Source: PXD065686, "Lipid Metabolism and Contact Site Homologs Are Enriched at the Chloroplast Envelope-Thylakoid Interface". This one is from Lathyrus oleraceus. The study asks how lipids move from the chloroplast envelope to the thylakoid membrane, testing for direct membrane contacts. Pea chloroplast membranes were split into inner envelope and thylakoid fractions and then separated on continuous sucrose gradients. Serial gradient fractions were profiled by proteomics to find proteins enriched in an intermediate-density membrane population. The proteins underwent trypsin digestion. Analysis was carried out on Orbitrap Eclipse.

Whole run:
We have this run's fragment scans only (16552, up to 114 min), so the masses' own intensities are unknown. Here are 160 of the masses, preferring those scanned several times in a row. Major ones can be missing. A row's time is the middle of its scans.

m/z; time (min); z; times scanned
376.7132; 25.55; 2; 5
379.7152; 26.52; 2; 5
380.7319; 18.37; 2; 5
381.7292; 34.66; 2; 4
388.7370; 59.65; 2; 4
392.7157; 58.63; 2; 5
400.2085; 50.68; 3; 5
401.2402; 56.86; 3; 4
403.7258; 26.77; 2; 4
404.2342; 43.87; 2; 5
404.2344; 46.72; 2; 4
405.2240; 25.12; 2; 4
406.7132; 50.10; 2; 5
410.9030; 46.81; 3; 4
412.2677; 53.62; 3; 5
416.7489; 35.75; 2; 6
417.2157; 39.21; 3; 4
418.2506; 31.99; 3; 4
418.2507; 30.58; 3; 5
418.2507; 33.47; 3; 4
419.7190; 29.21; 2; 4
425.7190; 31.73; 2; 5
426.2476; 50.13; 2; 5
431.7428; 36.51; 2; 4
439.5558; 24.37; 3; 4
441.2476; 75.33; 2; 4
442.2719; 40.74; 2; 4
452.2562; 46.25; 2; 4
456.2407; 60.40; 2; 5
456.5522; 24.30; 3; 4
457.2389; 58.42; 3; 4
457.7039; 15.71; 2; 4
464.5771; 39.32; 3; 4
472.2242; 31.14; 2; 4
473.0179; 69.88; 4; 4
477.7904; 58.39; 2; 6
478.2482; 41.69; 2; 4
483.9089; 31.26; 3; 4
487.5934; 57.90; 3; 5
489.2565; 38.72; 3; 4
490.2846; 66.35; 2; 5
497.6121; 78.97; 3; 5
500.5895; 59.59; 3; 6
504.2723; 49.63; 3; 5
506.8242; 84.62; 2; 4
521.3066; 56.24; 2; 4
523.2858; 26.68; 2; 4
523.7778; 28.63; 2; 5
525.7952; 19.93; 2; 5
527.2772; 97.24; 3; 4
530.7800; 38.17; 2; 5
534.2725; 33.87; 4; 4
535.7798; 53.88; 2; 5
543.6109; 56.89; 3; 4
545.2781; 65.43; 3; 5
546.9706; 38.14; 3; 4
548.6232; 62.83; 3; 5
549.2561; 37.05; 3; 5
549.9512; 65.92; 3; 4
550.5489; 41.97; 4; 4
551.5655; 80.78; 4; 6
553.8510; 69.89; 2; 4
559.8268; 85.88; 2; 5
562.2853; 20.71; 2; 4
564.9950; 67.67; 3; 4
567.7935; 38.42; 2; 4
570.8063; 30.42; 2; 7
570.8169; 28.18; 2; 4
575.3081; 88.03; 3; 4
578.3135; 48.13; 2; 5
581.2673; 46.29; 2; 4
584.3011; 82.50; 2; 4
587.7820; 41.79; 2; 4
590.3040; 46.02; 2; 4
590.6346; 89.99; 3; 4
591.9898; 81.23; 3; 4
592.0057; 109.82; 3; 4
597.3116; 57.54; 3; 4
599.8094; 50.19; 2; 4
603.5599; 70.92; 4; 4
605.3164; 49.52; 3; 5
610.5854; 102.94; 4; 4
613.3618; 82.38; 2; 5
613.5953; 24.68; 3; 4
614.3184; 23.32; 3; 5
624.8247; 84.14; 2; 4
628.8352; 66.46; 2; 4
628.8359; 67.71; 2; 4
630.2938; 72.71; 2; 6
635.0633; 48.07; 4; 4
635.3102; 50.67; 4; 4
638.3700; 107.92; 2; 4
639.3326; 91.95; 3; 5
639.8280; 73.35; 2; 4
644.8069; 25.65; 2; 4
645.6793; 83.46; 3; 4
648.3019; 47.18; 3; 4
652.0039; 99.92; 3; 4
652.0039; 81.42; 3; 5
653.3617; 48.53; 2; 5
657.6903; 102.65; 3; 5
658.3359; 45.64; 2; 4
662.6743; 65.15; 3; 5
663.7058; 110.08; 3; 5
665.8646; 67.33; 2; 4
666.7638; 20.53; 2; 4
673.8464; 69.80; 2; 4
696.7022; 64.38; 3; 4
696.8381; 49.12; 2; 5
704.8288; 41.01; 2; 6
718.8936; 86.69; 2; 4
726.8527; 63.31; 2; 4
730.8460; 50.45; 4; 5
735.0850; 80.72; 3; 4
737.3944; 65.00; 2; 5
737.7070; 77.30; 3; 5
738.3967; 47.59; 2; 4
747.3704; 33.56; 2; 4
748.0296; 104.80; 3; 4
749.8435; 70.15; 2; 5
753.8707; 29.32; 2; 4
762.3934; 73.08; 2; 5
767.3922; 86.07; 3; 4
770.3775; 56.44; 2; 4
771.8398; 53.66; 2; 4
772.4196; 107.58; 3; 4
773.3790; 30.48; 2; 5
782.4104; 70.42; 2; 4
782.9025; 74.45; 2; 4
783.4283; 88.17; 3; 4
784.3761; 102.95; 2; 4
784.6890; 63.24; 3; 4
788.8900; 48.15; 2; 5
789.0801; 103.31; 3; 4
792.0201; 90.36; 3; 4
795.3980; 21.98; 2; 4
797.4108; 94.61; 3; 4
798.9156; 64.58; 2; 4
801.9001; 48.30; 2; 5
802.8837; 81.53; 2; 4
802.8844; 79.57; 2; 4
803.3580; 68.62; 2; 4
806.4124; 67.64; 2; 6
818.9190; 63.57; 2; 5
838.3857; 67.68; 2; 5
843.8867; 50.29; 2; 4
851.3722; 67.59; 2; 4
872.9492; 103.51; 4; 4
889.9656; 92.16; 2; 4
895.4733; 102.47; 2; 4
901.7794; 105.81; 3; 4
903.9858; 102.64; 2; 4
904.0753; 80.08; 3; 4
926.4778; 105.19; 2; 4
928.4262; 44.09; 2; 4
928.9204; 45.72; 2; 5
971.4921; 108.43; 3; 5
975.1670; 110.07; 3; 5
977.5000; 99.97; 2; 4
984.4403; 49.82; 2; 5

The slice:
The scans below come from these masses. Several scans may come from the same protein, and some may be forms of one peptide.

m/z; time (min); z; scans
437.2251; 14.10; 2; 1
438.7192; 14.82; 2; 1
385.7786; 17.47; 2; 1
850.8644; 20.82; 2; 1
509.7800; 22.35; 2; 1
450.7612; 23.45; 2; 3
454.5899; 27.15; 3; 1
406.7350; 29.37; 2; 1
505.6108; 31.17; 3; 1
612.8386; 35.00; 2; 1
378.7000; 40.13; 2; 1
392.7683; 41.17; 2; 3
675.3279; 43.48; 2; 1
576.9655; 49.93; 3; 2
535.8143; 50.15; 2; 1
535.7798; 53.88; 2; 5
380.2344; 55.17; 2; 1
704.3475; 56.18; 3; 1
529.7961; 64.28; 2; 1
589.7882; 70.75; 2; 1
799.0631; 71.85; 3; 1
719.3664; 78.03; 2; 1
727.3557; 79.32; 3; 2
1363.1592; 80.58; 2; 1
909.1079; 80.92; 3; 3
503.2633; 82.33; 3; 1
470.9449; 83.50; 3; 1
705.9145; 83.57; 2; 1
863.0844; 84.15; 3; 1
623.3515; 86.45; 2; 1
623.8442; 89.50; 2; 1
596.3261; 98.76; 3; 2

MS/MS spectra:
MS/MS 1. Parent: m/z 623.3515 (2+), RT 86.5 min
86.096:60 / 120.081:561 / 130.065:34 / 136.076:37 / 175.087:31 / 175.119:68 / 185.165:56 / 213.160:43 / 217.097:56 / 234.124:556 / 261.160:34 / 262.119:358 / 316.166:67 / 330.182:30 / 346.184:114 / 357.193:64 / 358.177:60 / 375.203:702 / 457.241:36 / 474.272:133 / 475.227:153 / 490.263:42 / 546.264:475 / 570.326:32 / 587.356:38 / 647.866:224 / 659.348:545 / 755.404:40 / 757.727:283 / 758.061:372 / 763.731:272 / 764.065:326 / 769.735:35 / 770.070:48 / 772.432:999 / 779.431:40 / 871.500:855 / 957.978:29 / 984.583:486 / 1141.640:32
Call: NFLVLLAENGR - 0.99
Protein: ATP synthase subunit O, mitochondrial (KIW84_055786, A0A9D5AKD5)
Peak identities: y1 175.12, y3 346.18, y4 475.23, y5 546.26, y6 659.35, y7 772.43, y8 871.50, y9 984.58, b2 262.12, b3 375.20, b4 474.27, b5 587.36, y7-NH3 755.40, b3-H2O 357.19, b3-NH3 358.18, b4-NH3 457.24, b5-NH3 570.33, a2 234.12, LV-CO internal 185.17, LV internal 213.16, FL internal 261.16, immonium L/I 86.10, immonium F 120.08

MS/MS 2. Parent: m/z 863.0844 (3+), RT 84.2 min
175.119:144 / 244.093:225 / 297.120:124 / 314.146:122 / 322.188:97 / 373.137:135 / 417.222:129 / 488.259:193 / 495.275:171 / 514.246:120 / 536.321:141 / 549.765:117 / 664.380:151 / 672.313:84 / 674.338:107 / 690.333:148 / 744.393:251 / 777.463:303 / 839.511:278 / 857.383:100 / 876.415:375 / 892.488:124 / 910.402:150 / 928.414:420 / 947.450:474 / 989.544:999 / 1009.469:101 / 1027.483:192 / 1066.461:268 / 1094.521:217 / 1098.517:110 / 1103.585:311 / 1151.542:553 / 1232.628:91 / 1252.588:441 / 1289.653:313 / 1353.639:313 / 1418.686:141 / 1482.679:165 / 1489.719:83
Call: QGQLGGGSDGAVAAEGENPDLQTLFR - 0.99
Protein: Canalicular multispecific organic anion transporter 1 (KIW84_013641, A0A9D5GY39)
Peak identities: y1 175.12, y2 322.19, y4 536.32, y5 664.38, y6 777.46, y7 892.49, y8 989.54, y8 2+ 495.28, y9 1103.59, y10 1232.63, y11 1289.65, y12 1418.69, y13 1489.72, b3 314.15, b10 857.38, b11 928.41, b12 1027.48, b13 1098.52, b3-NH3 297.12, b11-H2O 910.40, b12-H2O 1009.47, b14-H2O 1151.54, EN internal 244.09

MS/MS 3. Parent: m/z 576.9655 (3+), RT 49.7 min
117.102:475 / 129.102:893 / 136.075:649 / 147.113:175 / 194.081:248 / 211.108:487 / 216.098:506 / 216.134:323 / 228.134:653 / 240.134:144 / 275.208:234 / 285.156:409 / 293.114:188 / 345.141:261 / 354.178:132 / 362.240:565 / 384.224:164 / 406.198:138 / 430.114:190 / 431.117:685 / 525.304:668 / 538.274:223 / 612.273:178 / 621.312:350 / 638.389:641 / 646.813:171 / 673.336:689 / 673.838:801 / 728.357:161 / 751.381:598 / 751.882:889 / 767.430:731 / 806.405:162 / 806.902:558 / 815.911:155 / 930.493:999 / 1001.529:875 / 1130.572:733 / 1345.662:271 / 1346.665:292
Call: VQGVSQEAYELYSKK - 0.99
Protein: Protein FATTY ACID EXPORT 3, chloroplastic (KIW84_033921, A0A9D4XY60)
Peak identities: y1 147.11, y2 275.21, y3 362.24, y4 525.30, y5 638.39, y6 767.43, y7 930.49, y8 1001.53, y9 1130.57, y11 1345.66, y11 2+ 673.34, y13 2+ 751.38, b2 228.13, b3 285.16, b4 384.22, b7 728.36, y1-H2O 129.10, y10-NH3 2+ 621.31, y14-H2O 2+ 806.41, y14-NH3 2+ 806.90, b2-NH3 211.11, SQ internal 216.10, SK internal 216.13, YE internal 293.11, SQE internal 345.14, YEL internal 406.20, immonium Y 136.08, y11 2+ 13C 673.84, y13 2+ 13C 751.88, y11 13C 1346.67

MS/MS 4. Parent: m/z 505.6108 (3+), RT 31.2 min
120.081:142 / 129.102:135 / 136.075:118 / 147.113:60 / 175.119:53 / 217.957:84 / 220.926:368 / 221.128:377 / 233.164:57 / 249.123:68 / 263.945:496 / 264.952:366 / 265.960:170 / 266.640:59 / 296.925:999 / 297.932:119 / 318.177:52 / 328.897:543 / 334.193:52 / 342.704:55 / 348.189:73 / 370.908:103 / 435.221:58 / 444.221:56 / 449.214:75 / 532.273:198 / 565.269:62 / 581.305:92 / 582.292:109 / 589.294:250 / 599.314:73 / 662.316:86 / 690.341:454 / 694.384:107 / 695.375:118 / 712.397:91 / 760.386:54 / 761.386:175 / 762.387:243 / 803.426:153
Call: QKDNLLITGPSGSGK - 0.99
Protein: Canalicular multispecific organic anion transporter 1 (KIW84_013641, A0A9D5GY39)
Peak identities: y1 147.11, y4 348.19, y5 435.22, y6 532.27, y6 2+ 266.64, y7 589.29, y8 690.34, y9 803.43, b5 599.31, b6 712.40, y1-H2O 129.10, b2-H2O 2+ 120.08, b5-H2O 581.31, b5-NH3 582.29, b6-H2O 694.38, b6-NH3 695.38

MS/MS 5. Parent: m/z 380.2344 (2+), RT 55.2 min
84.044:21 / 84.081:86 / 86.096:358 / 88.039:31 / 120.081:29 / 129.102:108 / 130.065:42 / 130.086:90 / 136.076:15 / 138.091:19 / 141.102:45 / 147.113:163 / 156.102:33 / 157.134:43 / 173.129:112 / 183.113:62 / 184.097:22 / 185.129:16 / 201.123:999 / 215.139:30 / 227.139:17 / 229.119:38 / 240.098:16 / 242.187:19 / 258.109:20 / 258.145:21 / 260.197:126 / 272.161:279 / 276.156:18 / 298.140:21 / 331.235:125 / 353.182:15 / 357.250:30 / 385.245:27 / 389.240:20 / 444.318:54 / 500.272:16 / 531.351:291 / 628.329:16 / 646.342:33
Call: DLSLAIK - 0.99
Protein: Canalicular multispecific organic anion transporter 1 (KIW84_013641, A0A9D5GY39)
Peak identities: y1 147.11, y2 260.20, y3 331.24, y4 444.32, y5 531.35, b2 229.12, b5 500.27, y1-H2O 129.10, y1-NH3 130.09, y2-H2O 242.19, b3-H2O 298.14, a1 88.04, a2 201.12, LA-CO internal 157.13, LA internal 185.13, SLA internal 272.16, LSLA internal 385.25, immonium K-NH3 84.08, immonium L/I 86.10

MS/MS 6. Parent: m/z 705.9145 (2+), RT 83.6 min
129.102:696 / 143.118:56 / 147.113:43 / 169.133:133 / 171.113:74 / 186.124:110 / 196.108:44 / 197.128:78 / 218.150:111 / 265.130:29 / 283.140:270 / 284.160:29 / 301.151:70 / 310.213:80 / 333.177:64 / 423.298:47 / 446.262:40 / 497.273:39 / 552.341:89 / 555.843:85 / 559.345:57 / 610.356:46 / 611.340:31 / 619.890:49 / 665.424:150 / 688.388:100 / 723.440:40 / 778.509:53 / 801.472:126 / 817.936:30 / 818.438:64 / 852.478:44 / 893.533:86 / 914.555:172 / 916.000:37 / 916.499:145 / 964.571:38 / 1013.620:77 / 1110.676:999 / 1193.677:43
Call: DGKPVLIELIDAK - 0.99
Protein: dihydrolipoyl dehydrogenase (KIW84_040884, A0A9D4X8H0)
Peak identities: y1 147.11, y2 218.15, y3 333.18, y4 446.26, y5 559.35, y6 688.39, y7 801.47, y8 914.56, y9 1013.62, y10 1110.68, y10 2+ 555.84, y11 2+ 619.89, b3 301.15, b5 497.27, b6 610.36, b7 723.44, b8 852.48, b11 1193.68, y1-H2O 129.10, b3-H2O 283.14, PV-CO internal 169.13, GK internal 186.12, PV internal 197.13, PVL internal 310.21, PVLI internal 423.30, PVLIE internal 552.34, PVLIEL internal 665.42

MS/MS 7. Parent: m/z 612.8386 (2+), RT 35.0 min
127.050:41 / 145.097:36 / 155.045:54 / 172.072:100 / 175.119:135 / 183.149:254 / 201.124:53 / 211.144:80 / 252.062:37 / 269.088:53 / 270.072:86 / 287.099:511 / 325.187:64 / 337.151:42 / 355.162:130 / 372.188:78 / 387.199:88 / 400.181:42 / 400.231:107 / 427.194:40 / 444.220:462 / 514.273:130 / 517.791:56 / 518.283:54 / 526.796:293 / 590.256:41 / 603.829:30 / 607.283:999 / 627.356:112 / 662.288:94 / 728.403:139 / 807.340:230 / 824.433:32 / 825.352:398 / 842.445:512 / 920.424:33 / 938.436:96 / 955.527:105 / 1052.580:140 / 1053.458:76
Call: ATPINTLNPQR - 0.99
Protein: Protein root UVB sensitive 2 (KIW84_032055, A0A9D5B1Q2)
Peak identities: y1 175.12, y3 400.23, y4 514.27, y5 627.36, y6 728.40, y7 842.45, y8 955.53, y9 1052.58, y9 2+ 526.80, y7-H2O 824.43, y9-H2O 2+ 517.79, y9-NH3 2+ 518.28, a2 145.10, precursor-H2O 2+ 603.83, PIN internal 325.19

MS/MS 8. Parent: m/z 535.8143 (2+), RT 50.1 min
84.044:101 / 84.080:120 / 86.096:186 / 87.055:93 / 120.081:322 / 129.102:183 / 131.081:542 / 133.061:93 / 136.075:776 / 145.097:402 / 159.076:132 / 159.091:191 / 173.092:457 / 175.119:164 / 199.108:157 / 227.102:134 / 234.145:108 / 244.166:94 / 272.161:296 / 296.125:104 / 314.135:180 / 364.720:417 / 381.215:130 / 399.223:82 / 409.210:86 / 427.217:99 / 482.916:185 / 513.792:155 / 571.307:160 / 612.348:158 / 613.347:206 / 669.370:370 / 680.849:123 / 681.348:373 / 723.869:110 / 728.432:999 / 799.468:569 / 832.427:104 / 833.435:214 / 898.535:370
Call: TAVAPLETIR - 0.90
Protein: Adenine nucleotide transporter bt1 (KIW84_060801, A0A9D4W3W1)
Peak identities: y1 175.12, y6 728.43, y6 2+ 364.72, y7 799.47, y8 898.54, b2 173.09, b3 272.16, a2 145.10, a3 244.17, immonium E-H2O 84.04, immonium L/I 86.10

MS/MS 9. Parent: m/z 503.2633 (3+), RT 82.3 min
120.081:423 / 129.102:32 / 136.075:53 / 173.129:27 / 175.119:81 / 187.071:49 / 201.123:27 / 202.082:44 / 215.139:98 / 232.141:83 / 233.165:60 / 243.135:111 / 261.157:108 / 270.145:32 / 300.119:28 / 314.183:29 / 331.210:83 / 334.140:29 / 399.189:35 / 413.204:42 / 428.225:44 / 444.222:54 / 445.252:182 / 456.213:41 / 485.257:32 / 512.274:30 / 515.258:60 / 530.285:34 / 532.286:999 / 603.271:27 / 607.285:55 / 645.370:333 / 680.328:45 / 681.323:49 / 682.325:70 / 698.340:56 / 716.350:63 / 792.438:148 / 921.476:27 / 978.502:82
Call: IESTVGEFLSNVGR - 0.99
Protein: Uncharacterized protein (KIW84_076661, A0A9D4VX45)
Peak identities: y1 175.12, y2 232.14, y3 331.21, y4 445.25, y5 532.29, y6 645.37, y7 792.44, y8 921.48, y9 978.50, b2 243.14, b5 530.29, b7 716.35, y3-NH3 314.18, y4-NH3 428.23, y5-NH3 515.26, b4-H2O 413.20, b5-H2O 512.27, b7-H2O 698.34, a2 215.14, TV-CO internal 173.13, GE internal 187.07, TV internal 201.12, SN internal 202.08, GEF internal 334.14, immonium F 120.08

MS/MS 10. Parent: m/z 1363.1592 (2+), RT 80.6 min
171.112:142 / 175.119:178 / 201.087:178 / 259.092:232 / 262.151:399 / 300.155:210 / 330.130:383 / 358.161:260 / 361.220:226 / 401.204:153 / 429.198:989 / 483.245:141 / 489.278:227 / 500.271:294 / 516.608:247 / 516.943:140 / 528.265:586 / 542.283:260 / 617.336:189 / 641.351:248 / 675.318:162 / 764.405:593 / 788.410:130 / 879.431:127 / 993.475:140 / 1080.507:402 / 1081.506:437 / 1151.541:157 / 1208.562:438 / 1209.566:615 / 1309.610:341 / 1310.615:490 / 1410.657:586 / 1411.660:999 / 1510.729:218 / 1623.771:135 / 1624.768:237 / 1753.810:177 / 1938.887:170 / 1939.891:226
Call: VAEEVIFGQENVTTGASNDFQQVSR - 0.99
Protein: AAA+ ATPase domain-containing protein (KIW84_050337, A0A9D5A987)
Peak identities: y1 175.12, y2 262.15, y3 361.22, y4 489.28, y5 617.34, y6 764.41, y7 879.43, y8 993.48, y9 1080.51, y10 1151.54, y11 1208.56, y12 1309.61, y13 1410.66, y15 1623.77, b2 171.11, b3 300.16, b4 429.20, b5 528.27, b6 641.35, a4 401.20, a5 500.27, AE internal 201.09, EE internal 259.09, AEE internal 330.13, EEV internal 358.16, y9 13C 1081.51, y11 13C 1209.57, y12 13C 1310.62, y13 13C 1411.66, y15 13C 1624.77

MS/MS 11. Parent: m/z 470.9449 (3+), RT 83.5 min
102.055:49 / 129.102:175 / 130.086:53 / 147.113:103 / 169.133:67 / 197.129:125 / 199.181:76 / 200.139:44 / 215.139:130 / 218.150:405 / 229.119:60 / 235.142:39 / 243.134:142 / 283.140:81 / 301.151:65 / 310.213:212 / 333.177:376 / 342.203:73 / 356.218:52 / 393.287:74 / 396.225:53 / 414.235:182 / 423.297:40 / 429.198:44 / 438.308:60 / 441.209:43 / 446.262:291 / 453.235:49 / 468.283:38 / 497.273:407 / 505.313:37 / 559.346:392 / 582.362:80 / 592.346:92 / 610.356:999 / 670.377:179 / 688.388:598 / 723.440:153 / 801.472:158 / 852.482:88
The same neutral mass as scan 6, at another charge and at about the same time. Recurring here: scan 6's b8, y1, y2, y3, y4, y5, y6 and y7.
Call: DGKPVLIELIDAK - 0.99
Protein: dihydrolipoyl dehydrogenase (KIW84_040884, A0A9D4X8H0)
Peak identities: y1 147.11, y2 218.15, y3 333.18, y4 446.26, y5 559.35, y6 688.39, y7 801.47, b3 301.15, b5 497.27, b6 610.36, b7 723.44, b8 852.48, y1-H2O 129.10, y1-NH3 130.09, y2-H2O 200.14, y6-H2O 670.38, b3-H2O 283.14, b6-H2O 592.35, a6 582.36, PV-CO internal 169.13, PV internal 197.13, IE-CO internal 215.14, ID internal 229.12, IE internal 243.13, PVL internal 310.21, LID internal 342.20, LIE internal 356.22, PVLI internal 423.30, KPVL internal 438.31, immonium E 102.06

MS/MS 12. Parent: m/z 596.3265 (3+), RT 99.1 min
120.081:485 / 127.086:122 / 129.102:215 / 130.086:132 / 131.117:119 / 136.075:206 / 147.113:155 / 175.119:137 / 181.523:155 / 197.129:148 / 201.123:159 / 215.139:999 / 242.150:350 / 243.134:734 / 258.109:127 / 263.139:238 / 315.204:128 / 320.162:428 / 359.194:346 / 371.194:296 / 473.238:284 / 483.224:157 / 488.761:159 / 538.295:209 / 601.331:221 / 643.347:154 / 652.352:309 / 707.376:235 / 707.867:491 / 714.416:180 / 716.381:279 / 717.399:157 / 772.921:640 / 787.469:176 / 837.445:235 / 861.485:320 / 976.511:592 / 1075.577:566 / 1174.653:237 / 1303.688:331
Call: LELQEVVDFLKNPDK - 0.99
Protein: AAA+ ATPase domain-containing protein (KIW84_050337, A0A9D5A987)
Peak identities: y1 147.11, y3 359.19, y4 473.24, y5 601.33, y6 714.42, y7 861.49, y8 976.51, y8 2+ 488.76, y9 1075.58, y9 2+ 538.30, y10 1174.65, y11 1303.69, y11 2+ 652.35, y12 2+ 716.38, y13 2+ 772.92, y14 2+ 837.45, b2 243.13, y1-H2O 129.10, y1-NH3 130.09, y11-H2O 2+ 643.35, y12-H2O 2+ 707.38, y12-NH3 2+ 707.87, a2 215.14, LQ internal 242.15, QE internal 258.11, ELQ internal 371.19, immonium F 120.08

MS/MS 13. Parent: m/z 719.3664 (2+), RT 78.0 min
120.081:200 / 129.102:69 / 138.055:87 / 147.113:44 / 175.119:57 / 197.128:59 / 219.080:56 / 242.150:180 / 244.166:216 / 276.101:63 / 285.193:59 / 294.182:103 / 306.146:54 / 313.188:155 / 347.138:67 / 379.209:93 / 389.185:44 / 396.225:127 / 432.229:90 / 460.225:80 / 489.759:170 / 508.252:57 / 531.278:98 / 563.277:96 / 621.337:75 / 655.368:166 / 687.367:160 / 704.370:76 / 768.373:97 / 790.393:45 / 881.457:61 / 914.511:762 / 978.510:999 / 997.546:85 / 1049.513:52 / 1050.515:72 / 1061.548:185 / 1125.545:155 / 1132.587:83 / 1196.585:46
Call: GALAM[Oxidation]PLM[Oxidation]IEGFR - 0.99
Protein: Tocopherol O-methyltransferase (KIW84_060660, A0A9D4W3I7)
Peak identities: y1 175.12, y3 379.21, y4 508.25, y5 621.34, y6 768.37, y7 881.46, y8 978.51, y8 2+ 489.76, y9 1125.55, y9 2+ 563.28, y10 1196.59, b3 242.15, b4 313.19, b5 460.23, y6-CH4SO 704.37, y7-H2O 2+ 432.23, y8-CH4SO 914.51, y9-CH4SO 1061.55, y9-CH4SO 2+ 531.28, y10-CH4SO 1132.59, b5-CH4SO 396.23, a4 285.19, precursor-CH4SO 2+ 687.37, AM[Oxidation] internal 219.08, immonium F 120.08

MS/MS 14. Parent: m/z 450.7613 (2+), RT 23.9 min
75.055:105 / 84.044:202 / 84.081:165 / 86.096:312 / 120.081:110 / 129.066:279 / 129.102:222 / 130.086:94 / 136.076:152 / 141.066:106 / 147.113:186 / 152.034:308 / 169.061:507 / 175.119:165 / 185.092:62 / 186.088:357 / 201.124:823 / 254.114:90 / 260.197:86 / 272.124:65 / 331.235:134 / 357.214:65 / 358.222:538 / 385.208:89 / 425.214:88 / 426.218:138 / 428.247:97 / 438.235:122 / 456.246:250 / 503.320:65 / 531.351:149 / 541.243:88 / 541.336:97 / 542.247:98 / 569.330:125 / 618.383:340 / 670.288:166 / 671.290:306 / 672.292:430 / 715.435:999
Call: GQPSSLALK - 0.99
Protein: Protein FATTY ACID EXPORT 3, chloroplastic (KIW84_033921, A0A9D4XY60)
Peak identities: y1 147.11, y2 260.20, y3 331.24, y5 531.35, y6 618.38, y7 715.44, y7 2+ 358.22, b2 186.09, y1-H2O 129.10, y1-NH3 130.09, b2-NH3 169.06, PS internal 185.09, SL internal 201.12, PSS-H2O internal 254.11, PSS internal 272.12, PSSL internal 385.21, PSSLA internal 456.25, PSSLAL internal 569.33, immonium Q-NH3 84.04, immonium K-NH3 84.08, immonium L/I 86.10

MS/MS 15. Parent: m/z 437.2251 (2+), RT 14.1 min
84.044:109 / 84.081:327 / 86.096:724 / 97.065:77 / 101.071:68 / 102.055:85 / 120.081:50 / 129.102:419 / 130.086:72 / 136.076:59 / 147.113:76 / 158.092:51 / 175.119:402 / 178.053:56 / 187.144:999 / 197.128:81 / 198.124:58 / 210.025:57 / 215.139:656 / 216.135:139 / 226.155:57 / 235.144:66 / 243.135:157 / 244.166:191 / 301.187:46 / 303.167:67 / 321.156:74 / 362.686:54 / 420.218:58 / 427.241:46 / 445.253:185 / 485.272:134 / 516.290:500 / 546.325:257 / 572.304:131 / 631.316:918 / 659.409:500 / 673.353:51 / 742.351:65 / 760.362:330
Call: LEDAGNVR - 0.99
Protein: Protein root UVB sensitive 2 (KIW84_032055, A0A9D5B1Q2)
Peak identities: y1 175.12, y4 445.25, y5 516.29, y6 631.32, y7 760.36, b2 243.14, y1-NH3 158.09, y4-H2O 427.24, y7-H2O 742.35, a2 215.14, immonium E-H2O 84.04, immonium L/I 86.10, immonium E 102.06

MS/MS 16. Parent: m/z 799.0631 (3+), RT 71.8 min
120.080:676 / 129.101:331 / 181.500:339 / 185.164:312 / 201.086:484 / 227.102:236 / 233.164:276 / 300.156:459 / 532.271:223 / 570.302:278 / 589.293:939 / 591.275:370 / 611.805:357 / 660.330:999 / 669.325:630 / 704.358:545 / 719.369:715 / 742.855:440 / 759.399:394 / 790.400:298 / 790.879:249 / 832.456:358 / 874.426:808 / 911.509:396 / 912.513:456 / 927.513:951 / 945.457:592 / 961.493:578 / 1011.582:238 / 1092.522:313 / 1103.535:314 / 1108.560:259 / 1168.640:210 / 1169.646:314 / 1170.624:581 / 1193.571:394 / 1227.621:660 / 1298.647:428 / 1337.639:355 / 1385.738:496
Call: SKFQEVPETGVTFADVAGADQAK - 0.90
Protein: AAA+ ATPase domain-containing protein (KIW84_050337, A0A9D5A987)
Peak identities: y5 532.27, y6 589.29, y7 660.33, y8 759.40, y9 874.43, y11 1092.52, y12 1193.57, b6 719.37, b8 945.46, b10 1103.54, y1-H2O 129.10, immonium F 120.08

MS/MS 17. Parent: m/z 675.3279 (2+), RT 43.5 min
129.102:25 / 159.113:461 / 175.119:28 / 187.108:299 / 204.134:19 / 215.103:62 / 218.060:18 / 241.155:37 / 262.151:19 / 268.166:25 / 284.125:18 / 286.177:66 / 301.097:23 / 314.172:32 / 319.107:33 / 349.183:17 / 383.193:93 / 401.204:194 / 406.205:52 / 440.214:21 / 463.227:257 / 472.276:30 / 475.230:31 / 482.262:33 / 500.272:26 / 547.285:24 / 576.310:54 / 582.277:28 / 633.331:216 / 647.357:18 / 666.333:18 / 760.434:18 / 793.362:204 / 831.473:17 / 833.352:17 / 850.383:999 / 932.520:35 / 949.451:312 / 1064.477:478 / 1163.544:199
Call: SVVDVGC[Carbamidomethyl]GIGGSSR - 0.99
Protein: Tocopherol O-methyltransferase (KIW84_060660, A0A9D4W3I7)
Peak identities: y1 175.12, y2 262.15, y3 349.18, y4 406.21, y5 463.23, y6 576.31, y7 633.33, y8 793.36, y9 850.38, y10 949.45, y10 2+ 475.23, y11 1064.48, y12 1163.54, y12 2+ 582.28, b2 187.11, b3 286.18, b4 401.20, b5 500.27, y9-NH3 833.35, b3-H2O 268.17, b4-H2O 383.19, b5-H2O 482.26, a2 159.11, a5 472.28, VD internal 215.10, GC[Carbamidomethyl] internal 218.06, VVD internal 314.17

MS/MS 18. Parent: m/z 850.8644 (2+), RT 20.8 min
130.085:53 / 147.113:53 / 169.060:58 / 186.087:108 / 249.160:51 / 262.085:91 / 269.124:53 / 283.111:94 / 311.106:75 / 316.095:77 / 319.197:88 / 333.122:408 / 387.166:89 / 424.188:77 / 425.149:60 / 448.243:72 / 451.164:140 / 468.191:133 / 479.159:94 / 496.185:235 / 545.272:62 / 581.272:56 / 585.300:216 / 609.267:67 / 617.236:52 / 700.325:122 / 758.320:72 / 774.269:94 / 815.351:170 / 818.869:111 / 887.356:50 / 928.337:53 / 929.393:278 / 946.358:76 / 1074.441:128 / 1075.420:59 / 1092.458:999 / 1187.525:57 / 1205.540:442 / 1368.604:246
Call: ANM[Oxidation]YIYNDDHETAK - 0.99
Protein: Chloroplast lumen common family protein (KIW84_031785, A0A9D5B0S9)
Peak identities: y1 147.11, y3 319.20, y4 448.24, y5 585.30, y6 700.33, y7 815.35, y8 929.39, y9 1092.46, y10 1205.54, y11 1368.60, y12 2+ 758.32, b2 186.09, b3 333.12, b4 496.19, b5 609.27, y1-NH3 130.09, y9-H2O 1074.44, y10-H2O 1187.53, b2-NH3 169.06, b3-CH4SO 269.12, b3-NH3 316.10, b4-NH3 479.16, b5-CH4SO 545.27, a4 468.19, a5 581.27, precursor-CH4SO 2+ 818.87, NM[Oxidation] internal 262.09, M[Oxidation]Y-CO internal 283.11, M[Oxidation]Y internal 311.11, M[Oxidation]YI internal 424.19, NM[Oxidation]Y internal 425.15

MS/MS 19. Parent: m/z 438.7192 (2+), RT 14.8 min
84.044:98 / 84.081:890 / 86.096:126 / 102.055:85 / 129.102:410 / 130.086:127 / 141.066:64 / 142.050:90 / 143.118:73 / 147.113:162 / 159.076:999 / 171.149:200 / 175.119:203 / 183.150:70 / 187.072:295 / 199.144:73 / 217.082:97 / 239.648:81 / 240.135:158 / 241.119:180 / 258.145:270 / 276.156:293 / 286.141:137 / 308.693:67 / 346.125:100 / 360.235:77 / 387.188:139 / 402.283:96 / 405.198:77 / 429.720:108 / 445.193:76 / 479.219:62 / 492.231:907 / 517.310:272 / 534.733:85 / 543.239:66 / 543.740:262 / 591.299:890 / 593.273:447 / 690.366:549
Call: N[Deamidated]AVVSEEK - 0.98
Protein: AAA+ ATPase domain-containing protein (KIW84_050337, A0A9D5A987)
Peak identities: y1 147.11, y2 276.16, y3 405.20, y4 492.23, y5 591.30, y6 690.37, b2 187.07, b3 286.14, y1-H2O 129.10, y1-NH3 130.09, y3-H2O 387.19, a2 159.08, a3 258.15, VV-CO internal 171.15, VV internal 199.14, SE internal 217.08, SEE internal 346.13, VSEE internal 445.19, immonium E-H2O 84.04, immonium K-NH3 84.08, immonium E 102.06

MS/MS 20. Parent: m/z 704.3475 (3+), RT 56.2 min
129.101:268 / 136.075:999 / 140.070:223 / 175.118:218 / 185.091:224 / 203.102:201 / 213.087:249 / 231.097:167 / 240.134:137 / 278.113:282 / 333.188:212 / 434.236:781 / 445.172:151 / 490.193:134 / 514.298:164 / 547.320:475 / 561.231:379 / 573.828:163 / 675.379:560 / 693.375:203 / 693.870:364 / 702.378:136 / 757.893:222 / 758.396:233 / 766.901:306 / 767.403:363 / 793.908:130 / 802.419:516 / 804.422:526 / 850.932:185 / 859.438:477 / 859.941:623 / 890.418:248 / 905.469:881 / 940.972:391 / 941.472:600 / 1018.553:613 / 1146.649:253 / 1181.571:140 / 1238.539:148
Call: ETYNAEQEKLTEQITSAR - 0.99
Protein: Mg-protoporphyrin IX chelatase (ChlI, G9FRT5)
Peak identities: y1 175.12, y3 333.19, y4 434.24, y5 547.32, y6 675.38, y7 804.42, y8 905.47, y9 1018.55, y10 1146.65, y10 2+ 573.83, y12 2+ 702.38, y13 2+ 766.90, y14 2+ 802.42, y15 2+ 859.44, y16 2+ 940.97, b2 231.10, y12-H2O 2+ 693.38, y12-NH3 2+ 693.87, y13-H2O 2+ 757.89, y14-NH3 2+ 793.91, y15-NH3 2+ 850.93, b2-H2O 213.09, b4-H2O 490.19, b5-H2O 561.23, a2 203.10, YN internal 278.11, immonium Y 136.08, y13-H2O 2+ 13C 758.40, y13 2+ 13C 767.40, y15 2+ 13C 859.94, y16 2+ 13C 941.47

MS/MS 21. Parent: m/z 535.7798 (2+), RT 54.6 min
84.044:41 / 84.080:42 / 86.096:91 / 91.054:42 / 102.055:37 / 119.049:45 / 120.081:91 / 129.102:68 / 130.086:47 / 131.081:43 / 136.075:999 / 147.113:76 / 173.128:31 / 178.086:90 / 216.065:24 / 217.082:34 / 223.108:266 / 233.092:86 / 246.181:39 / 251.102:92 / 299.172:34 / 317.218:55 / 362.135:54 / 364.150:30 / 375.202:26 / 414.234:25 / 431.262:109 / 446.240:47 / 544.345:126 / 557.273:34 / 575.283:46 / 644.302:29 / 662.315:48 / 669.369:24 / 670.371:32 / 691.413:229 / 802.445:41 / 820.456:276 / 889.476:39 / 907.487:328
Call: YSEFLNAVK - 0.99
Protein: AAA+ ATPase domain-containing protein (KIW84_050337, A0A9D5A987)
Peak identities: y1 147.11, y2 246.18, y3 317.22, y4 431.26, y5 544.35, y6 691.41, y7 820.46, y8 907.49, b2 251.10, y1-H2O 129.10, y1-NH3 130.09, y4-NH3 414.23, y7-H2O 802.45, y8-H2O 889.48, b2-H2O 233.09, b3-H2O 362.14, a2 223.11, SE internal 217.08, LNA internal 299.17, SEF internal 364.15, FLN internal 375.20, FLNA internal 446.24, immonium E-H2O 84.04, immonium K-NH3 84.08, immonium L/I 86.10, immonium E 102.06, immonium F 120.08, immonium Y 136.08

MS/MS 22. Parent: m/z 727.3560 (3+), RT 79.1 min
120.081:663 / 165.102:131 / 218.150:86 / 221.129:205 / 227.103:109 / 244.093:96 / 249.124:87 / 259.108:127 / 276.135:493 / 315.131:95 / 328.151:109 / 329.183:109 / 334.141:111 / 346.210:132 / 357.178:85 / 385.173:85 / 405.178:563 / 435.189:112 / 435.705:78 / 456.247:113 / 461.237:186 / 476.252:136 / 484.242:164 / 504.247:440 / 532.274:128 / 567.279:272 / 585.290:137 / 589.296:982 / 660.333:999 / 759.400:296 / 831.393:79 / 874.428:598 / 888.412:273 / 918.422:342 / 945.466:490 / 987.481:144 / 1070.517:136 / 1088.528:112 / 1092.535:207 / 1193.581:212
Relative to scan 16, this peptide measures about 215.12 Da lighter. Recurring here: that scan's y5, y6, y7, y8, y9, y11 and y12. Moved by the same mass: that scan's b6 to 504.25 (b4 here), b10 to 888.41 (b8 here).
Call: FQEVPETGVTFADVAGADQAK - 0.99
Protein: AAA+ ATPase domain-containing protein (KIW84_050337, A0A9D5A987)
Peak identities: y2 218.15, y3 346.21, y4 461.24, y5 532.27, y6 589.30, y7 660.33, y8 759.40, y9 874.43, y10 945.47, y11 1092.54, y12 1193.58, b2 276.14, b3 405.18, b4 504.25, b7 831.39, b8 888.41, b9 987.48, b10 1088.53, y3-NH3 329.18, b2-NH3 259.11, b10-H2O 1070.52, a4 476.25, TF-CO internal 221.13, PE internal 227.10, DQ internal 244.09, TF internal 249.12, ADQ internal 315.13, PET internal 328.15, FAD internal 334.14, QEV internal 357.18, PETG internal 385.17, TFAD internal 435.19, PETGV internal 484.24, PETGVT internal 585.29, immonium F 120.08

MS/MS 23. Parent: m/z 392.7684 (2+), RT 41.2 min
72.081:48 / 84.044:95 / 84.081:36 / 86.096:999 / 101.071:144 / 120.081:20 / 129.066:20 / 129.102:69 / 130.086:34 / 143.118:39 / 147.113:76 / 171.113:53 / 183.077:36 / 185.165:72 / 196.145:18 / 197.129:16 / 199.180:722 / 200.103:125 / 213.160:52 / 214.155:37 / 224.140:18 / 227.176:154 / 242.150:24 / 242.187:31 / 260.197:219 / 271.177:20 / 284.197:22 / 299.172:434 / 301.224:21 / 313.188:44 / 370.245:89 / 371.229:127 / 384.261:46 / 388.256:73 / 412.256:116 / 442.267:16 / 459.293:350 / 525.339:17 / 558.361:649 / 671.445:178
Call: LLVAQIK - 0.99
Protein: Chloroplast lumen common family protein (KIW84_031785, A0A9D5B0S9)
Peak identities: y1 147.11, y2 260.20, y3 388.26, y4 459.29, y5 558.36, y6 671.45, b2 227.18, b5 525.34, y1-H2O 129.10, y1-NH3 130.09, y2-H2O 242.19, y3-H2O 370.25, y3-NH3 371.23, y4-NH3 442.27, a2 199.18, VA-CO internal 143.12, VA internal 171.11, LV-CO internal 185.17, AQ internal 200.10, LV internal 213.16, QI-CO internal 214.16, QI internal 242.15, LVA internal 284.20, VAQ internal 299.17, AQI internal 313.19, LVAQ internal 412.26, immonium V 72.08, immonium Q-NH3 84.04, immonium K-NH3 84.08, immonium L/I 86.10, immonium Q 101.07

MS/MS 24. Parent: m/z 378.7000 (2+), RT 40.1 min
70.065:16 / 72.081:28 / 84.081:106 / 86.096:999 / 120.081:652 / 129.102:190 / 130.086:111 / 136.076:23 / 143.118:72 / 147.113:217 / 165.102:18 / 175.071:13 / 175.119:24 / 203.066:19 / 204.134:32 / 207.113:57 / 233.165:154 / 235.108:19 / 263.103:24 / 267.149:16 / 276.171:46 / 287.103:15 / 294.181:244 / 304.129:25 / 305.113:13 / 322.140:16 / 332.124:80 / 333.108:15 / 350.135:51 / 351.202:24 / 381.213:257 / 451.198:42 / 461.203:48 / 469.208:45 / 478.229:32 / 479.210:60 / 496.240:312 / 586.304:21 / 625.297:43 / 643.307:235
Call: unassigned

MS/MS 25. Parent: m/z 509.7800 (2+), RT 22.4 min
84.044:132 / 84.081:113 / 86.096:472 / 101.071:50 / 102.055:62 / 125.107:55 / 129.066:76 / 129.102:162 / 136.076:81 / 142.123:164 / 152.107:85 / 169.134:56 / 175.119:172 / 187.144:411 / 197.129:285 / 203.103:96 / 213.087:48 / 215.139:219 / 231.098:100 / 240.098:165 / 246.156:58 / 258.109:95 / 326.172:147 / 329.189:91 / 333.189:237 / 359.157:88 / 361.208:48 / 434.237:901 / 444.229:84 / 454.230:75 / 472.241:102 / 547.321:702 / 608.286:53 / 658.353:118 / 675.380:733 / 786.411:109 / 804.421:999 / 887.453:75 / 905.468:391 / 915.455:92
Relative to scan 20, the neutral mass is about 1092.48 Da lighter. The peaks in common include scan 20's y1, y3, y4, y5, y6, y7 and y8.
Call: LTEQITSAR - 0.99
Protein: Mg-protoporphyrin IX chelatase (ChlI, G9FRT5)
Peak identities: y1 175.12, y2 246.16, y3 333.19, y4 434.24, y5 547.32, y6 675.38, y7 804.42, y8 905.47, b2 215.14, b4 472.24, y6-NH3 658.35, y6-H2O 2+ 329.19, y7-H2O 786.41, y8-H2O 887.45, y8-H2O 2+ 444.23, b2-H2O 197.13, b3-H2O 326.17, b4-H2O 454.23, a2 187.14, TE-CO internal 203.10, TE-H2O internal 213.09, TE internal 231.10, EQ-H2O internal 240.10, EQ internal 258.11, TEQ internal 359.16, immonium E-H2O 84.04, immonium L/I 86.10, immonium Q 101.07, immonium E 102.06

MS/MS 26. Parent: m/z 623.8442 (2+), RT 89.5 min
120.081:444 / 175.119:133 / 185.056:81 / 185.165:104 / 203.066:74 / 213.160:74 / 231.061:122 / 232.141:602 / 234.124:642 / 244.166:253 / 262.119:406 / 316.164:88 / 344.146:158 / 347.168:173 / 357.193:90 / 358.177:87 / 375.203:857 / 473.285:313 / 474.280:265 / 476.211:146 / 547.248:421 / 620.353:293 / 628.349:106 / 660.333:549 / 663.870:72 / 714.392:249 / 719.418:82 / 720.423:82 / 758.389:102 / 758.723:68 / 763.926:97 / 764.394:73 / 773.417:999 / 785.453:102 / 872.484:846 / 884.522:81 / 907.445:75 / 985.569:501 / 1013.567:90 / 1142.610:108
Relative to scan 1, this peptide measures about 0.99 Da heavier. Recurring here: that scan's b2, b3 and y1. Shifted by that mass: that scan's y3 to 347.17, y4 to 476.21, y5 to 547.25, y6 to 660.33, y7 to 773.42.
Call: NFLVLLAEN[Deamidated]GR - 0.99
Protein: ATP synthase subunit O, mitochondrial (KIW84_055786, A0A9D5AKD5)
Peak identities: y1 175.12, y2 232.14, y3 347.17, y4 476.21, y5 547.25, y6 660.33, y7 773.42, y8 872.48, y9 985.57, b2 262.12, b3 375.20, b3-H2O 357.19, b3-NH3 358.18, a2 234.12, LV-CO internal 185.17, LV internal 213.16, immonium F 120.08

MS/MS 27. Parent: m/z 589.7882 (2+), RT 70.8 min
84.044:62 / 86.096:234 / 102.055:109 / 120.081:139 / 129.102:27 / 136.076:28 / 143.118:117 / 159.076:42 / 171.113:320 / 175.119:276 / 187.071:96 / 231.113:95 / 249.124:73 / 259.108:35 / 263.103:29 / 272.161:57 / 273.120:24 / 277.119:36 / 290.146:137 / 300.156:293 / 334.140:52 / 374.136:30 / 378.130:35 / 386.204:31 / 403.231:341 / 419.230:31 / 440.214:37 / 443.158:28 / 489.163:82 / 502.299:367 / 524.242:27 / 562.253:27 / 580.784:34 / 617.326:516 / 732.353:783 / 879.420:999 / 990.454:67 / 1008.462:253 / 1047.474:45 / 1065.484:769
Call: LGEFDDVLDR - 0.99
Protein: Canalicular multispecific organic anion transporter 1 (KIW84_013641, A0A9D5GY39)
Peak identities: y1 175.12, y2 290.15, y3 403.23, y4 502.30, y5 617.33, y6 732.35, y7 879.42, y7 2+ 440.21, y8 1008.46, y9 1065.48, b2 171.11, b3 300.16, b5 562.25, y2-NH3 273.12, y3-NH3 386.20, y8-H2O 990.45, y9-H2O 1047.47, y9-H2O 2+ 524.24, a2 143.12, a3 272.16, precursor-H2O 2+ 580.78, GE-CO internal 159.08, GE internal 187.07, EF-CO internal 249.12, EF-H2O internal 259.11, FD internal 263.10, EF internal 277.12, GEF internal 334.14, FDD internal 378.13, immonium E-H2O 84.04, immonium L/I 86.10, immonium E 102.06, immonium F 120.08

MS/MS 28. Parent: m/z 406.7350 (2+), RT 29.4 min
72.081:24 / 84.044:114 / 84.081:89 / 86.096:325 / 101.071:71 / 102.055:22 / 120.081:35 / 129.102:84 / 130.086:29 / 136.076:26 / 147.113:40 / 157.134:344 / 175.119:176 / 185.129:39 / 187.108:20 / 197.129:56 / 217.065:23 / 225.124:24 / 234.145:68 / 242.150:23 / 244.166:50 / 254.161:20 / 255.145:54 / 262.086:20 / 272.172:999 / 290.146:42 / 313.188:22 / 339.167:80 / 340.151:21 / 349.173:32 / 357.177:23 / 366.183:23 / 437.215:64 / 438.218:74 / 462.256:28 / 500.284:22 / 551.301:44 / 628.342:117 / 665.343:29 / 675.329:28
Call: AIQLDPR - 0.90
Protein: Uncharacterized protein (KIW84_064100, A0A9D4WBP2)
Peak identities: y1 175.12, y2 272.17, y4 500.28, y5 628.34, b2 185.13, b3 313.19, y2-H2O 254.16, y2-NH3 255.15, a2 157.13, IQ internal 242.15, QLD internal 357.18, immonium Q-NH3 84.04, immonium L/I 86.10, immonium Q 101.07

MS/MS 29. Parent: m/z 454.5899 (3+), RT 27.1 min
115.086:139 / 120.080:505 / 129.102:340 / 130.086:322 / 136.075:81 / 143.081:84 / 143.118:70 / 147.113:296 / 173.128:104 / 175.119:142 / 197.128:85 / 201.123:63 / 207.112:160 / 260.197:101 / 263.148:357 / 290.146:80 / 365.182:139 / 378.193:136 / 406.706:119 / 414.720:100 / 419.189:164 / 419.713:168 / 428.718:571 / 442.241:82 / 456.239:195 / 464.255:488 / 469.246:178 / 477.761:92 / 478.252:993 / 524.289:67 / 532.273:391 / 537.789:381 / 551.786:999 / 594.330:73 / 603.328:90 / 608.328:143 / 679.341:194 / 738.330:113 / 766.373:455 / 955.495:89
Call: RRPDTETVFLK - 0.99
Protein: Protein PLASTID TRANSCRIPTIONALLY ACTIVE 12 (KIW84_015143, A0A9D5H068)
Peak identities: y1 147.11, y2 260.20, y10 2+ 603.33, b4 2+ 263.15, b6 2+ 378.19, b7 2+ 428.72, b8 955.50, b8 2+ 478.25, b9 2+ 551.79, b10 2+ 608.33, y1-H2O 129.10, y1-NH3 130.09, y10-H2O 2+ 594.33, b7-H2O 2+ 419.71, b8-H2O 2+ 469.25, TV-CO internal 173.13, TV internal 201.12, immonium F 120.08
Probable second peptide in the scan: AASFIEDR (2+, m/z 454.73): b2 143.08, y1 175.12, y2 290.15, y3 419.19, y4 532.27, y5 679.34, y6 766.37

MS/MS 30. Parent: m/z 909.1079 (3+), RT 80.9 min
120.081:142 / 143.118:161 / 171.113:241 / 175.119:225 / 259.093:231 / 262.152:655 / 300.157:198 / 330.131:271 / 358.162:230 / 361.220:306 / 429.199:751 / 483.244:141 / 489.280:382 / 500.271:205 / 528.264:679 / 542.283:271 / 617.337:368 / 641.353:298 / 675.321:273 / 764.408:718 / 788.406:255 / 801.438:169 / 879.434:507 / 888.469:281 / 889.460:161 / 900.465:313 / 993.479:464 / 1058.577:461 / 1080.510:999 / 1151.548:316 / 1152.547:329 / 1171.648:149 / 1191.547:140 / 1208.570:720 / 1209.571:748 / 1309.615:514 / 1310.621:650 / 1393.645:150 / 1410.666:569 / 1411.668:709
Same neutral mass as scan 10, at another charge and at about the same time. Recurring here: that scan's y6, y7, y8, y9, y10, y11, y12 and y13.
Call: VAEEVIFGQENVTTGASNDFQQVSR - 0.99
Protein: AAA+ ATPase domain-containing protein (KIW84_050337, A0A9D5A987)
Peak identities: y1 175.12, y2 262.15, y3 361.22, y4 489.28, y5 617.34, y6 764.41, y7 879.43, y8 993.48, y9 1080.51, y10 1151.55, y11 1208.57, y12 1309.62, y13 1410.67, b2 171.11, b3 300.16, b4 429.20, b5 528.26, b6 641.35, y11-NH3 1191.55, y13-NH3 1393.65, a2 143.12, a5 500.27, EE internal 259.09, AEE internal 330.13, EEV internal 358.16, immonium F 120.08, y10 13C 1152.55, y11 13C 1209.57, y12 13C 1310.62, y13 13C 1411.67

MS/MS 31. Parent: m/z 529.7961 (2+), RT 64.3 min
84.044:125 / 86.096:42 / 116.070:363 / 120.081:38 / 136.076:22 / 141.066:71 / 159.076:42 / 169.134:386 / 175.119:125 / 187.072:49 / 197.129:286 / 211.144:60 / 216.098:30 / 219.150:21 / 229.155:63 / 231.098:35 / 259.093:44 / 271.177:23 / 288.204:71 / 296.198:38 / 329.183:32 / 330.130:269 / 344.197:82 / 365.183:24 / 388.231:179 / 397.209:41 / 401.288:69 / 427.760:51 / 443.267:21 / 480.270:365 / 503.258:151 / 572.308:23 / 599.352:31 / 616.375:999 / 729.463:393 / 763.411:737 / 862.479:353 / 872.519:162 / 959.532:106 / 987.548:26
Call: none found

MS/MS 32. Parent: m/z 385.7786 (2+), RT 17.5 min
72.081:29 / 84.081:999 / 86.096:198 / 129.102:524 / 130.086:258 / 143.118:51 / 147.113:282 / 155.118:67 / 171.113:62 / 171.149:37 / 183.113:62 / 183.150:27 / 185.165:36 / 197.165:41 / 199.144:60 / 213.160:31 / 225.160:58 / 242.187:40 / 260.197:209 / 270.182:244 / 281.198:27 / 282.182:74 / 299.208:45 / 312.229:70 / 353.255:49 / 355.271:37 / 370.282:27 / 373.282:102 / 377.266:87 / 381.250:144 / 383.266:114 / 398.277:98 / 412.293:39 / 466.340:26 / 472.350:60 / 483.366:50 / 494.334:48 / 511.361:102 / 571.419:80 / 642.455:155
Call: KAVVILK - 0.99
Protein: Protein FATTY ACID EXPORT 3, chloroplastic (KIW84_033921, A0A9D4XY60)
Peak identities: y1 147.11, y2 260.20, y3 373.28, y4 472.35, y5 571.42, y6 642.46, b3 299.21, b4 398.28, b5 511.36, y1-H2O 129.10, y1-NH3 130.09, y2-H2O 242.19, y3-H2O 355.27, b2-NH3 183.11, b3-H2O 281.20, b3-NH3 282.18, b4-NH3 381.25, b5-NH3 494.33, a4 370.28, a5 483.37, precursor-NH3 2+ 377.27, AV-CO internal 143.12, AV internal 171.11, VV-CO internal 171.15, VI-CO internal 185.17, VV internal 199.14, VI internal 213.16, AVV internal 270.18, VVI internal 312.23, AVVI internal 383.27, immonium V 72.08, immonium K-NH3 84.08, immonium L/I 86.10

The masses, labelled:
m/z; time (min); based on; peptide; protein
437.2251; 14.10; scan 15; LEDAGNVR; Protein root UVB sensitive 2 (A0A9D5B1Q2)
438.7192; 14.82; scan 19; N[Deamidated]AVVSEEK; AAA+ ATPase domain-containing protein (A0A9D5A987)
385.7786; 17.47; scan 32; KAVVILK; Protein FATTY ACID EXPORT 3, chloroplastic (A0A9D4XY60)
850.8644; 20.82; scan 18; ANM[Oxidation]YIYNDDHETAK; Chloroplast lumen common family protein (A0A9D5B0S9)
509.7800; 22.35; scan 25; LTEQITSAR; ChlI
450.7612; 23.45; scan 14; GQPSSLALK; Protein FATTY ACID EXPORT 3, chloroplastic (A0A9D4XY60)
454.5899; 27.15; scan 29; RRPDTETVFLK; Protein PLASTID TRANSCRIPTIONALLY ACTIVE 12 (A0A9D5H068)
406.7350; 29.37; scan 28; AIQLDPR; Uncharacterized protein (A0A9D4WBP2)
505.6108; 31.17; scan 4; QKDNLLITGPSGSGK; Canalicular multispecific organic anion transporter 1 (A0A9D5GY39)
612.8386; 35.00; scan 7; ATPINTLNPQR; Protein root UVB sensitive 2 (A0A9D5B1Q2)
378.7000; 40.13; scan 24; unknown; -
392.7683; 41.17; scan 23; LLVAQIK; Chloroplast lumen common family protein (A0A9D5B0S9)
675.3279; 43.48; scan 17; SVVDVGC[Carbamidomethyl]GIGGSSR; Tocopherol O-methyltransferase (A0A9D4W3I7)
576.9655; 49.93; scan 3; VQGVSQEAYELYSKK; Protein FATTY ACID EXPORT 3, chloroplastic (A0A9D4XY60)
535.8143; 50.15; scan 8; TAVAPLETIR; Adenine nucleotide transporter bt1 (A0A9D4W3W1)
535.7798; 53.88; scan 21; YSEFLNAVK; AAA+ ATPase domain-containing protein (A0A9D5A987)
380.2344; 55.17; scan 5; DLSLAIK; Canalicular multispecific organic anion transporter 1 (A0A9D5GY39)
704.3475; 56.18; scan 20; ETYNAEQEKLTEQITSAR; ChlI
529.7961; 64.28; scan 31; unknown; -
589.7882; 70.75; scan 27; LGEFDDVLDR; Canalicular multispecific organic anion transporter 1 (A0A9D5GY39)
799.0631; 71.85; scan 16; SKFQEVPETGVTFADVAGADQAK; AAA+ ATPase domain-containing protein (A0A9D5A987)
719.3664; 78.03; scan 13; GALAM[Oxidation]PLM[Oxidation]IEGFR; Tocopherol O-methyltransferase (A0A9D4W3I7)
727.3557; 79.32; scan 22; FQEVPETGVTFADVAGADQAK; AAA+ ATPase domain-containing protein (A0A9D5A987)
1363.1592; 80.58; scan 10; VAEEVIFGQENVTTGASNDFQQVSR; AAA+ ATPase domain-containing protein (A0A9D5A987)
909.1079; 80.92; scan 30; VAEEVIFGQENVTTGASNDFQQVSR; AAA+ ATPase domain-containing protein (A0A9D5A987)
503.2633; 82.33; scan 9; IESTVGEFLSNVGR; Uncharacterized protein (A0A9D4VX45)
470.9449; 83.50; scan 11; DGKPVLIELIDAK; dihydrolipoyl dehydrogenase (A0A9D4X8H0)
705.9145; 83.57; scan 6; DGKPVLIELIDAK; dihydrolipoyl dehydrogenase (A0A9D4X8H0)
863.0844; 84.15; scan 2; QGQLGGGSDGAVAAEGENPDLQTLFR; Canalicular multispecific organic anion transporter 1 (A0A9D5GY39)
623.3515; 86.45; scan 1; NFLVLLAENGR; ATP synthase subunit O, mitochondrial (A0A9D5AKD5)
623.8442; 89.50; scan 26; NFLVLLAEN[Deamidated]GR; ATP synthase subunit O, mitochondrial (A0A9D5AKD5)
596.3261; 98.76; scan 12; LELQEVVDFLKNPDK; AAA+ ATPase domain-containing protein (A0A9D5A987)

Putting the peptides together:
- Scans 2, 4, 5 and 27: 4 peptides of Canalicular multispecific organic anion transporter 1 (KIW84_013641, A0A9D5GY39). These scans cover residues 84-109, 423-432 and 491-512 of its 753 residues.
- Scans 3, 14 and 32: 3 peptides of Protein FATTY ACID EXPORT 3, chloroplastic (KIW84_033921, A0A9D4XY60). These scans cover residues 105-125 and 241-249 of its 307 residues.
- Scans 7 and 15: 2 peptides of Protein root UVB sensitive 2 (KIW84_032055, A0A9D5B1Q2). These scans cover residues 254-264 and 296-303 of its 414 residues.
- Scans 10, 12, 16, 19, 21, 22 and 30: 6 peptides of AAA+ ATPase domain-containing protein (KIW84_050337, A0A9D5A987). These scans cover residues 135-143, 246-283, 507-514 and 584-608 of its 713 residues.
- Scans 13 and 17: 2 peptides of Tocopherol O-methyltransferase (KIW84_060660, A0A9D4W3I7). These scans cover residues 134-147 and 326-338 of its 354 residues.
- Scans 18 and 23: 2 peptides of Chloroplast lumen common family protein (KIW84_031785, A0A9D5B0S9). These scans cover residues 186-199 and 264-270 of its 357 residues.
- Scans 20 and 25: 2 peptides of Mg-protoporphyrin IX chelatase (ChlI, G9FRT5). These scans cover residues 315-332 of its 422 residues.